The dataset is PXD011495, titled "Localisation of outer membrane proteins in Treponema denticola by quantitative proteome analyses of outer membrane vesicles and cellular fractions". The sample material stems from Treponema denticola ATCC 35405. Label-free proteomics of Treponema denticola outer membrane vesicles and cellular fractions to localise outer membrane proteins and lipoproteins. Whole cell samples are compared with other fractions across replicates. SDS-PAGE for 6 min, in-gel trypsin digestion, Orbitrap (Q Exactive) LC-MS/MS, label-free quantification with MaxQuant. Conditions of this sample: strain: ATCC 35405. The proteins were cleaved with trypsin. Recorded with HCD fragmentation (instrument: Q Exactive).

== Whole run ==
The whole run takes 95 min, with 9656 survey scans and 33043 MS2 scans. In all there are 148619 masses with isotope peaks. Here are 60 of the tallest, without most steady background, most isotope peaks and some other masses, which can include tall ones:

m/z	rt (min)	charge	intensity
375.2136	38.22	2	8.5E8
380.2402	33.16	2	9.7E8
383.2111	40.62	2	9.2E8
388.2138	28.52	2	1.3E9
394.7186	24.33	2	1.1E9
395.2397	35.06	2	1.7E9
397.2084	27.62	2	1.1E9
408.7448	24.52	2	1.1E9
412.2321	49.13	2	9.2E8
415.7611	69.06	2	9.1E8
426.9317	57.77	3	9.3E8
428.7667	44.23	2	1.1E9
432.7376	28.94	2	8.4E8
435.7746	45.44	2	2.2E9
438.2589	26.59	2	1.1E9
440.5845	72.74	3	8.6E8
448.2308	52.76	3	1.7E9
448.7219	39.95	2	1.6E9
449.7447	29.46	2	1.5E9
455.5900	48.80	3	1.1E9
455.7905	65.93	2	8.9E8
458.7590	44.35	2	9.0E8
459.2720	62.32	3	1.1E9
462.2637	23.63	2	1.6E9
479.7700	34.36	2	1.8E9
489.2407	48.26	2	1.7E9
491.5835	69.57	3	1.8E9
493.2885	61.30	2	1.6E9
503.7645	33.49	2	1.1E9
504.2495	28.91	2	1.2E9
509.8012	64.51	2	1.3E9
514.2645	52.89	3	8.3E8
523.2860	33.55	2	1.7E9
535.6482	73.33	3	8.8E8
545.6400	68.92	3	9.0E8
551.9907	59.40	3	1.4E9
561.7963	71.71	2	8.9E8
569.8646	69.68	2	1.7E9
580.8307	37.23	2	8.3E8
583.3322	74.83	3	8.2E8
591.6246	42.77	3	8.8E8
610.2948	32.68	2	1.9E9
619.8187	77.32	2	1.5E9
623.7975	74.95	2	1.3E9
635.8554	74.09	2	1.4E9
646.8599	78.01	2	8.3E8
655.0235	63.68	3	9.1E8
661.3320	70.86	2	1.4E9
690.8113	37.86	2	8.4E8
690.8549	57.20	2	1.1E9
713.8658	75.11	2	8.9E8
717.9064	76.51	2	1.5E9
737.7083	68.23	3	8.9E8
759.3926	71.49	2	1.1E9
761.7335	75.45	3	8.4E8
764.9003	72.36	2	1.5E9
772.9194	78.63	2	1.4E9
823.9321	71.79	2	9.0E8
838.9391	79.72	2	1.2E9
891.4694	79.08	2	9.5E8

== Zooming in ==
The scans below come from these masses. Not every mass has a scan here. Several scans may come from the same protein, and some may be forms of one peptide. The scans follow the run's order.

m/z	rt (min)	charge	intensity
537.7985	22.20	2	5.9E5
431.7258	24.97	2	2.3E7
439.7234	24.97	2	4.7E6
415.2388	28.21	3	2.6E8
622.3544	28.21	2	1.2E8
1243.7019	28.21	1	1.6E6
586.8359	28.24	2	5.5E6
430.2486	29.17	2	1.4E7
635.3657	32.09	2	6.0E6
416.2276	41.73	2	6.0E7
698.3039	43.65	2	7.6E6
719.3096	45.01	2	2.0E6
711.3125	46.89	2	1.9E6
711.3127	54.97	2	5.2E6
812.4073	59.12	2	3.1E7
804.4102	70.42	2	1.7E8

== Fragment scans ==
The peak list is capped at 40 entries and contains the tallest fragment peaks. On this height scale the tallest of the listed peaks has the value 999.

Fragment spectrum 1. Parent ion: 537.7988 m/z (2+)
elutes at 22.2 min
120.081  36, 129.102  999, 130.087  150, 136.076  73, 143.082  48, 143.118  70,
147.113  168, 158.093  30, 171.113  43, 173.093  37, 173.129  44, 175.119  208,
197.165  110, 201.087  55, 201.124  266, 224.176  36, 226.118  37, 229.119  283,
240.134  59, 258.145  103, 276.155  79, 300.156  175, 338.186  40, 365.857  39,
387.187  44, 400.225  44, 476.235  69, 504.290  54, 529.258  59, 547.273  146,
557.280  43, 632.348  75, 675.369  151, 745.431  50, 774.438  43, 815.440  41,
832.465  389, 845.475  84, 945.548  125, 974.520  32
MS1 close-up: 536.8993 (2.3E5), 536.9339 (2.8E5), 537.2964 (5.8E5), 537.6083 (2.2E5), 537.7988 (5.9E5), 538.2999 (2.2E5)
Likeliest peptide: VEAVKAAEEK at M+1
Chance of being right: 99%
From: Lipoprotein, putative (TDE_1584, Q73MC5)
Annotated peaks:
y1-H2O+: 129.102
b2+: 229.119
a2+: 201.124
b3+: 300.156
y1+: 147.113
y6+: 675.369
y1-NH3+: 130.087
y5+: 547.273
y2-H2O+: 258.145
y8+: 845.475
y2+: 276.155
AV-CO internal: 143.118
y4+: 476.235
y5-H2O+: 529.258
EA internal: 201.087
AA internal: 143.082
y3-H2O+: 387.187
y7+: 774.438
AV internal: 171.113
y6++: 338.186
EA-CO internal: 173.093
y9+: 974.520

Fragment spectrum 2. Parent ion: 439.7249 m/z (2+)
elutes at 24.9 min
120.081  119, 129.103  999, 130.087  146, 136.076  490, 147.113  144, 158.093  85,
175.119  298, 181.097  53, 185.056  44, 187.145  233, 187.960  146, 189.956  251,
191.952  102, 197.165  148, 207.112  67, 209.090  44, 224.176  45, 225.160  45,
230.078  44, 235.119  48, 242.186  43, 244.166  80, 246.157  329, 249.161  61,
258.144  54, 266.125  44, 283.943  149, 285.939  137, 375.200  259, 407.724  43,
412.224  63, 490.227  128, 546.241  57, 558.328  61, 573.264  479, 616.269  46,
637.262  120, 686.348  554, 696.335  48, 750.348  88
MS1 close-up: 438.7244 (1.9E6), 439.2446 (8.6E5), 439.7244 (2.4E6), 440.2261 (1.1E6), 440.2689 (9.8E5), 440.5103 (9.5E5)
Likeliest peptide: KLM[+15.9949]DEAR
Chance of being right: 99%
From: Lipoprotein, putative (TDE_1584, Q73MC5)
Annotated peaks:
y6-CH4SO+: 686.348
y5-CH4SO+: 573.264
y2+: 246.157
y1+: 175.119
y3+: 375.200
y4+: 490.227
y5+: 637.262
y6+: 750.348
y1-NH3+: 158.093
b5-NH3+: 616.269
b2-H2O+: 224.176
b2-NH3+: 225.160
b2+: 242.186
p-CH4SO++: 407.724

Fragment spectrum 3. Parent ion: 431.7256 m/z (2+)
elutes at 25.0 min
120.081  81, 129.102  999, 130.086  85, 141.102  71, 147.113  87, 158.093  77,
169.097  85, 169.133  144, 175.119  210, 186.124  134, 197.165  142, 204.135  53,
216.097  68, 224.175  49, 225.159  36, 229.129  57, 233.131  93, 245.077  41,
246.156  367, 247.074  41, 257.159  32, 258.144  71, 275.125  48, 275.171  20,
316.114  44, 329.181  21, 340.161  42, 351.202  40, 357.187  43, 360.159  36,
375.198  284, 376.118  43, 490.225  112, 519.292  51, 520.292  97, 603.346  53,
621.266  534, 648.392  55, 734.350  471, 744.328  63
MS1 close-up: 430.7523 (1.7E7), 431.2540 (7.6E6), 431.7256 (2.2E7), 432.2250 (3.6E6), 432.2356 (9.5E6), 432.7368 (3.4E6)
Compared with scan 2, the neutral mass is about 16.00 Da lighter. The peaks in common include that scan's y1+, y2+, y3+ and y4+. Shifted by that mass: that scan's y5+ to 621.266, y6+ to 734.350.
Likeliest peptide: KLMDEAR
Chance of being right: 99%
From: Lipoprotein, putative (TDE_1584, Q73MC5)
Annotated peaks:
y5+: 621.266
y6+: 734.350
y2+: 246.156
y3+: 375.198
y1+: 175.119
y4+: 490.225
y1-NH3+: 158.093
y2-NH3+: 229.129
b2-H2O+: 224.175
DEA internal: 316.114
y3-H2O+: 357.187
MDE internal: 376.118
MD internal: 247.074
DE internal: 245.077
LMD internal: 360.159
b2-NH3+: 225.159

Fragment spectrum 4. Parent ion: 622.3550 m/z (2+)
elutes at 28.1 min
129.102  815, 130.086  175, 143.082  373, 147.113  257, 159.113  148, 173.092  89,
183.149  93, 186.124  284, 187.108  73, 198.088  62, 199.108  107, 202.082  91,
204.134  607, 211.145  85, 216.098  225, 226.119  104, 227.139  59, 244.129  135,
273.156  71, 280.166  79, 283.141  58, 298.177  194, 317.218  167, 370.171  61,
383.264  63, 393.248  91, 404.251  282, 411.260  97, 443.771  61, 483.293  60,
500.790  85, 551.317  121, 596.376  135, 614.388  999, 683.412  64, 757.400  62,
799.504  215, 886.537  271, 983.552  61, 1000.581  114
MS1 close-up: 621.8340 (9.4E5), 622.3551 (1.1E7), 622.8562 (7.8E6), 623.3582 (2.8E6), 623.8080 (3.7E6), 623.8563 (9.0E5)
Likeliest peptide: AATNSGKPLSLGK
Chance of being right: 99%
From: Lipoprotein, putative (TDE_1584, Q73MC5)
Annotated peaks:
y6+: 614.388
y1-H2O+: 129.102
y2+: 204.134
b2+: 143.082
y2-H2O+: 186.124
y4+: 404.251
y9+: 886.537
y1+: 147.113
TN internal: 216.098
y8+: 799.504
PLS internal: 298.177
y1-NH3+: 130.086
y3+: 317.218
b3+: 244.129
y6-H2O+: 596.376
y11++: 551.317
y10+: 1000.581
b3-H2O+: 226.119
PLSL internal: 411.260
PL-CO internal: 183.149
NS internal: 202.082
AT internal: 173.092
PL internal: 211.145
y10++: 500.790
PLS-H2O internal: 280.166
y2-NH3+: 187.108
SGK internal: 273.156
TN-H2O internal: 198.088
y9++: 443.771
y10-NH3+: 983.552

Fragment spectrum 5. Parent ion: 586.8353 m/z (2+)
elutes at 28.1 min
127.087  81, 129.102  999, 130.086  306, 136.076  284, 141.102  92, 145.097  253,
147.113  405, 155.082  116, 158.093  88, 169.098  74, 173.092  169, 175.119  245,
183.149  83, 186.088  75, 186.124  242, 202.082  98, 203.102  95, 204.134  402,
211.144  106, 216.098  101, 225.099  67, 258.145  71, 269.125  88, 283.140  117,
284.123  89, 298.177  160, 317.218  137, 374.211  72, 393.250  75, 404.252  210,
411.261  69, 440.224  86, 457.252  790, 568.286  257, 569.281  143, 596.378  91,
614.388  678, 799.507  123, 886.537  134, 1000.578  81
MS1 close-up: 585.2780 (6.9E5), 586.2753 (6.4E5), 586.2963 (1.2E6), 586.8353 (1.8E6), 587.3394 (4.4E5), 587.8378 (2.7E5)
Relative to scan 4, this peptide measures about 71.04 Da lighter. The two peak together, so the shorter may have broken off the longer in the ion source. The peaks in common include that scan's y1+, y2+, y3+, y4+, y6+, y8+, y9+ and y10+. Shifted by that mass: scan 4's b3+ to 173.092 (b2+ here).
Likeliest peptide: ATNSGKPLSLGK
Chance of being right: 99%
From: Lipoprotein, putative (TDE_1584, Q73MC5)
Annotated peaks:
y1-H2O+: 129.102
y6+: 614.388
y1+: 147.113
y2+: 204.134
y1-NH3+: 130.086
a2+: 145.097
y2-H2O+: 186.124
y4+: 404.252
b2+: 173.092
PLS internal: 298.177
y3+: 317.218
y9+: 886.537
y8+: 799.507
b2-H2O+: 155.082
PL internal: 211.144
TN internal: 216.098
NS internal: 202.082
y6-H2O+: 596.378
b3-H2O+: 269.125
PL-CO internal: 183.149
y10+: 1000.578
SLG internal: 258.145
PLSL internal: 411.261

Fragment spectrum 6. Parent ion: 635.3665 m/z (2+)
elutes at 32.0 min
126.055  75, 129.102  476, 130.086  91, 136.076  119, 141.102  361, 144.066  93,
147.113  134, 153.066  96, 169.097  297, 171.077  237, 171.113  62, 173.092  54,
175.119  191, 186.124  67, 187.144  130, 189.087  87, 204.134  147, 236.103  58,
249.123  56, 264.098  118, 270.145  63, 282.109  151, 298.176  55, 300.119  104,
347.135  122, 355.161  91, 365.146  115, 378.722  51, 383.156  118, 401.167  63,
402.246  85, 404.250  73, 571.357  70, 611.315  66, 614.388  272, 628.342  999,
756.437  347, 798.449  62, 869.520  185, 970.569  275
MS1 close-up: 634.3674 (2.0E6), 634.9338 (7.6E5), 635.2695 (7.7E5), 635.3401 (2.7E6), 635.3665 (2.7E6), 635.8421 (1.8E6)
Compared with scan 4, the neutral mass is about 26.02 Da heavier. Shared peaks include that scan's y1+, y2+, y4+ and y6+. Moved by the same mass: scan 4's b3+ to 270.145.
Likeliest peptide: [+26.0157]-AATNSGKPLSLGK
Chance of being right: 85%
From: Lipoprotein, putative (TDE_1584, Q73MC5)
Annotated peaks:
y1-H2O+: 129.102
a2+: 141.102
b2+: 169.097
y6+: 614.388
y2+: 204.134
y1+: 147.113
y1-NH3+: 130.086
y4+: 404.250
y2-H2O+: 186.124
b3+: 270.145
PLS internal: 298.176

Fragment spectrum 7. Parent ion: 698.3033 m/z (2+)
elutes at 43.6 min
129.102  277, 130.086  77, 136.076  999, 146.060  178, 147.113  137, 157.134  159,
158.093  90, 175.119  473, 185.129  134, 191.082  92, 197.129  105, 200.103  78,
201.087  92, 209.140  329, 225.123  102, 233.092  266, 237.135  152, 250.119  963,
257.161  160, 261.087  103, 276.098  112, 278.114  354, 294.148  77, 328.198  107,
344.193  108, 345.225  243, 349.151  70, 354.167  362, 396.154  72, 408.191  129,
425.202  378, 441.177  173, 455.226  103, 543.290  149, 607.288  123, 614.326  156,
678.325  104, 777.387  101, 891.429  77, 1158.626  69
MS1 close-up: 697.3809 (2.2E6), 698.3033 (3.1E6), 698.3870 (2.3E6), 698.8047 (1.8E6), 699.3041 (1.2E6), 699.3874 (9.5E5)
Likeliest peptide: NYYNYAAQNM[+15.9949]K
Chance of being right: 99%
From: Lipoprotein, putative (TDE_1584, Q73MC5)
Annotated peaks:
Y immonium: 136.076
a2+: 250.119
b2+: 278.114
y1-H2O+: 129.102
b3+: 441.177
y6-CH4SO+: 614.326
y5-CH4SO+: 543.290
y1+: 147.113
y3+: 408.191
y5+: 607.288
y3-CH4SO+: 344.193
y6+: 678.325
b2-NH3+: 261.087
y7-CH4SO+: 777.387
AQ internal: 200.103
y2+: 294.148
y8-CH4SO+: 891.429
y1-NH3+: 130.086
NYA internal: 349.151

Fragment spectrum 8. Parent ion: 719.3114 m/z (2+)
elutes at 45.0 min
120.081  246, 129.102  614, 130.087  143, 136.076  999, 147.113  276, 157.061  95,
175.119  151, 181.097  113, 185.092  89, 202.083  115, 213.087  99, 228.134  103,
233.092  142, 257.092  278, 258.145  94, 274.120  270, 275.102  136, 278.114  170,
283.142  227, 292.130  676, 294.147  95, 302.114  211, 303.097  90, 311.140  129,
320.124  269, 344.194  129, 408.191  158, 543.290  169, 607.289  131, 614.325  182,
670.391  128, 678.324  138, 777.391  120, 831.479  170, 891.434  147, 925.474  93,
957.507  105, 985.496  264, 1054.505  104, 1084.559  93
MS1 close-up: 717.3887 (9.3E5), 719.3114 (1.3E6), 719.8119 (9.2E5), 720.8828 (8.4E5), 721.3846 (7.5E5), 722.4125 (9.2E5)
Relative to scan 7, the neutral mass is about 42.02 Da heavier. The peaks in common include that scan's y1+, y2+, y3+, y5+ and y6+. Shifted by that mass: that scan's b2+ to 320.124.
Likeliest peptide: [+42.0106]-NYYNYAAQNM[+15.9949]K
Chance of being right: 85%
From: Lipoprotein, putative (TDE_1584, Q73MC5)
Annotated peaks:
Y immonium: 136.076
a2+: 292.130
y1-H2O+: 129.102
y1+: 147.113
b2+: 320.124
b2-H2O+: 302.114
y6-CH4SO+: 614.325
YN internal: 278.114
y5-CH4SO+: 543.290
y3+: 408.191
y8-CH4SO+: 891.434
y1-NH3+: 130.087
y6+: 678.324
y5+: 607.289
y3-CH4SO+: 344.194
y7-CH4SO+: 777.391
y2+: 294.147
b1+: 157.061
b2-NH3+: 303.097

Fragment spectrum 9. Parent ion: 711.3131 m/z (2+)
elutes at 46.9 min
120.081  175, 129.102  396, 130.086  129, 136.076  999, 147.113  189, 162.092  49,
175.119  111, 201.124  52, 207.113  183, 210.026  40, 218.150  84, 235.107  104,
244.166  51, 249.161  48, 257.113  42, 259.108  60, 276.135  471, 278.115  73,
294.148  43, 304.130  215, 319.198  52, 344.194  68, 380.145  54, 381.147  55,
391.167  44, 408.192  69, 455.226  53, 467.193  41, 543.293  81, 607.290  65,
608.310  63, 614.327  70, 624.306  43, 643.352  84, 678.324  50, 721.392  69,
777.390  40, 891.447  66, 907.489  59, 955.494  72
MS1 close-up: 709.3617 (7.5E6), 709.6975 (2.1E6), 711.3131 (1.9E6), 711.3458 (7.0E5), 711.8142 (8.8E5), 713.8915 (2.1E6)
Compared with scan 7, the neutral mass is about 26.02 Da heavier. Recurring here: scan 7's y1+, y2+, y3+, y5+ and y6+. Moved by the same mass: that scan's b2+ to 304.130, b3+ to 467.193.
Likeliest peptide: [+26.0157]-NYYNYAAQNM[+15.9949]K
Chance of being right: 90%
From: Lipoprotein, putative (TDE_1584, Q73MC5)
Annotated peaks:
Y immonium: 136.076
a2+: 276.135
y1-H2O+: 129.102
b2+: 304.130
y1+: 147.113
YA-CO internal: 207.113
y1-NH3+: 130.086
YA internal: 235.107
y5-CH4SO+: 543.293
YN internal: 278.115
y6-CH4SO+: 614.327
y3+: 408.192
y3-CH4SO+: 344.194
y5+: 607.290
y6+: 678.324
y3-NH3+: 391.167
y2+: 294.148
b3+: 467.193
y7-CH4SO+: 777.390

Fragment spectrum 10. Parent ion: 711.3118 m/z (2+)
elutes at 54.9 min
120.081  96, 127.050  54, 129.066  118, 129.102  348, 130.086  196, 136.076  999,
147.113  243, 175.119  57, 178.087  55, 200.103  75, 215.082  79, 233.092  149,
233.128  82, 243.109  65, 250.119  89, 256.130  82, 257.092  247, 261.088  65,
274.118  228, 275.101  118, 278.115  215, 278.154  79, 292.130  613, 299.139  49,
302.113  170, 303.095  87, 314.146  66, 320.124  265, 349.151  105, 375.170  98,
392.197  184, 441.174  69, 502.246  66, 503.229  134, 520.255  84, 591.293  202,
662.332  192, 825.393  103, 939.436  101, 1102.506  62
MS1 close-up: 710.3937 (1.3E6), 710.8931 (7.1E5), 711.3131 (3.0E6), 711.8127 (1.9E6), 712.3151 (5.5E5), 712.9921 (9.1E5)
Relative to scan 8, the neutral mass is about 16.00 Da lighter. Shared peaks include that scan's b2+ and y1+. Shifted by that mass: that scan's y2+ to 278.154, y3+ to 392.197, y5+ to 591.293, y6+ to 662.332.
Likeliest peptide: [+42.0106]-NYYNYAAQNMK
Chance of being right: 80%
From: Lipoprotein, putative (TDE_1584, Q73MC5), if the peptide is right
Annotated peaks:
Y immonium: 136.076
a2+: 292.130
y1-H2O+: 129.102
b2+: 320.124
y1+: 147.113
YN internal: 278.115
y5+: 591.293
y1-NH3+: 130.086
y6+: 662.332
y3+: 392.197
b2-H2O+: 302.113
y4-NH3+: 503.229
a1+: 129.066
NYA internal: 349.151
y7+: 825.393
y8+: 939.436
y3-NH3+: 375.170
YN-CO internal: 250.119
b2-NH3+: 303.095
y4+: 520.255
y2+: 278.154
AQ internal: 200.103
AQN internal: 314.146
y4-H2O+: 502.246
QN internal: 243.109
y9+: 1102.506

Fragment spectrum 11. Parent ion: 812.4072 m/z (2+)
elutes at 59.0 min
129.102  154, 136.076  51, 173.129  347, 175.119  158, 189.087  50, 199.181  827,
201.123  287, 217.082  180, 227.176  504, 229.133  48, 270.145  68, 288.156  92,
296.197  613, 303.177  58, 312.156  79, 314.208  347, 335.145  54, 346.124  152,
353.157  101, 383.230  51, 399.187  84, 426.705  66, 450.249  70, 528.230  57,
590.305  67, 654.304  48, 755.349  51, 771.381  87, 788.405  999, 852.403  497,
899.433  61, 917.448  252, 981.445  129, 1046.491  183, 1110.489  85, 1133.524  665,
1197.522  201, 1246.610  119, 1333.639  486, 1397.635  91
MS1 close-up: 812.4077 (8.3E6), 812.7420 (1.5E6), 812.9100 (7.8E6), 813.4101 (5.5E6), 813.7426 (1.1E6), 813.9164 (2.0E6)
Likeliest peptide: IISISEEPTGM[+15.9949]FQR
Chance of being right: 99%
From: Lipoprotein, putative (TDE_1584, Q73MC5)
Annotated peaks:
y7-CH4SO+: 788.405
a2+: 199.181
y10-CH4SO+: 1133.524
b3-H2O+: 296.197
b2+: 227.176
y7+: 852.403
y12-CH4SO+: 1333.639
b3+: 314.208
IS-CO internal: 173.129
IS internal: 201.123
y8-CH4SO+: 917.448
y10+: 1197.522
y9-CH4SO+: 1046.491
SE internal: 217.082
y1+: 175.119
SEE internal: 346.124
y8+: 981.445
y11-CH4SO+: 1246.610
SIS internal: 288.156
y12+: 1397.635
y9+: 1110.489
y3+: 450.249
SIS-H2O internal: 270.145
y5-CH4SO+: 590.305
y7++: 426.705
y2+: 303.177
y6+: 755.349
SE-CO internal: 189.087
y5+: 654.304

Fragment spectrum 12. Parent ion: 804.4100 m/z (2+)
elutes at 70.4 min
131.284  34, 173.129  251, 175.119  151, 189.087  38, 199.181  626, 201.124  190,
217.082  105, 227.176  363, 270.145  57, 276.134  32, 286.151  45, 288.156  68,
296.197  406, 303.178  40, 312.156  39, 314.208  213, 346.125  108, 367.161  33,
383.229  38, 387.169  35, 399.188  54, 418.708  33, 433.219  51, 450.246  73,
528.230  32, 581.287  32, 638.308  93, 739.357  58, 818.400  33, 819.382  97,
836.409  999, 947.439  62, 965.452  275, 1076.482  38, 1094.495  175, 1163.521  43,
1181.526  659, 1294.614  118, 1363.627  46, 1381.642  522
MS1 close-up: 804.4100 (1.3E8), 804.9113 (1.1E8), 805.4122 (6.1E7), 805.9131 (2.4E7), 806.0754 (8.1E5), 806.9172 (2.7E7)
Against scan 11, this peptide measures about 15.99 Da lighter. Recurring here: that scan's b2+, b3+, y1+, y2+ and y3+. Moved by the same mass, divided by the ion's charge: that scan's y5+ to 638.308, y6+ to 739.357, y7+ to 836.409, y7++ to 418.708, y8+ to 965.452.
Likeliest peptide: IISISEEPTGMFQR
Chance of being right: 99%
From: Lipoprotein, putative (TDE_1584, Q73MC5)
Annotated peaks:
y7+: 836.409
y10+: 1181.526
a2+: 199.181
y12+: 1381.642
b3-H2O+: 296.197
b2+: 227.176
y8+: 965.452
IS-CO internal: 173.129
b3+: 314.208
IS internal: 201.124
y9+: 1094.495
y1+: 175.119
y11+: 1294.614
SEE internal: 346.125
SE internal: 217.082
y7-NH3+: 819.382
y5+: 638.308
y3+: 450.246
SIS internal: 288.156
y8-H2O+: 947.439
y6+: 739.357
SIS-H2O internal: 270.145
y3-NH3+: 433.219
y12-H2O+: 1363.627
y2-NH3+: 286.151
y10-H2O+: 1163.521
y2+: 303.178
y9-H2O+: 1076.482
SE-CO internal: 189.087
PTGM internal: 387.169
y7++: 418.708
y7-H2O+: 818.400
FQ internal: 276.134
y4+: 581.287

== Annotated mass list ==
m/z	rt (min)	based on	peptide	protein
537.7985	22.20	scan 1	VEAVKAAEEK at M+1	Lipoprotein, putative (Q73MC5)
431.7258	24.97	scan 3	KLMDEAR	Lipoprotein, putative (Q73MC5)
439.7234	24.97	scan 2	KLM[+15.9949]DEAR	Lipoprotein, putative (Q73MC5)
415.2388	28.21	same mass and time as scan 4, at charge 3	AATNSGKPLSLGK	Lipoprotein, putative (Q73MC5)
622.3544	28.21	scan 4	AATNSGKPLSLGK	Lipoprotein, putative (Q73MC5)
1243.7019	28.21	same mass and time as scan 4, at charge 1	AATNSGKPLSLGK	Lipoprotein, putative (Q73MC5)
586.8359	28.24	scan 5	ATNSGKPLSLGK	Lipoprotein, putative (Q73MC5)
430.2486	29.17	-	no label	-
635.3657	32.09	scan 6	[+26.0157]-AATNSGKPLSLGK	Lipoprotein, putative (Q73MC5)
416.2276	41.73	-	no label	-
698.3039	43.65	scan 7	NYYNYAAQNM[+15.9949]K	Lipoprotein, putative (Q73MC5)
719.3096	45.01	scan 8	[+42.0106]-NYYNYAAQNM[+15.9949]K	Lipoprotein, putative (Q73MC5)
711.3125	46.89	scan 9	[+26.0157]-NYYNYAAQNM[+15.9949]K	Lipoprotein, putative (Q73MC5)
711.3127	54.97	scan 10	[+42.0106]-NYYNYAAQNMK (uncertain)	Lipoprotein, putative (Q73MC5), if the peptide is right
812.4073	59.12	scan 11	IISISEEPTGM[+15.9949]FQR	Lipoprotein, putative (Q73MC5)
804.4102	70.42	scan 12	IISISEEPTGMFQR	Lipoprotein, putative (Q73MC5)

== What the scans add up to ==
- Scans 1, 2, 3, 4, 5, 6, 7, 8, 9, 11 and 12: 6 peptides of Lipoprotein, putative (TDE_1584, Q73MC5). These scans cover residues 158-174 and 181-218 of its 249 residues. Scan 10 may belong here too.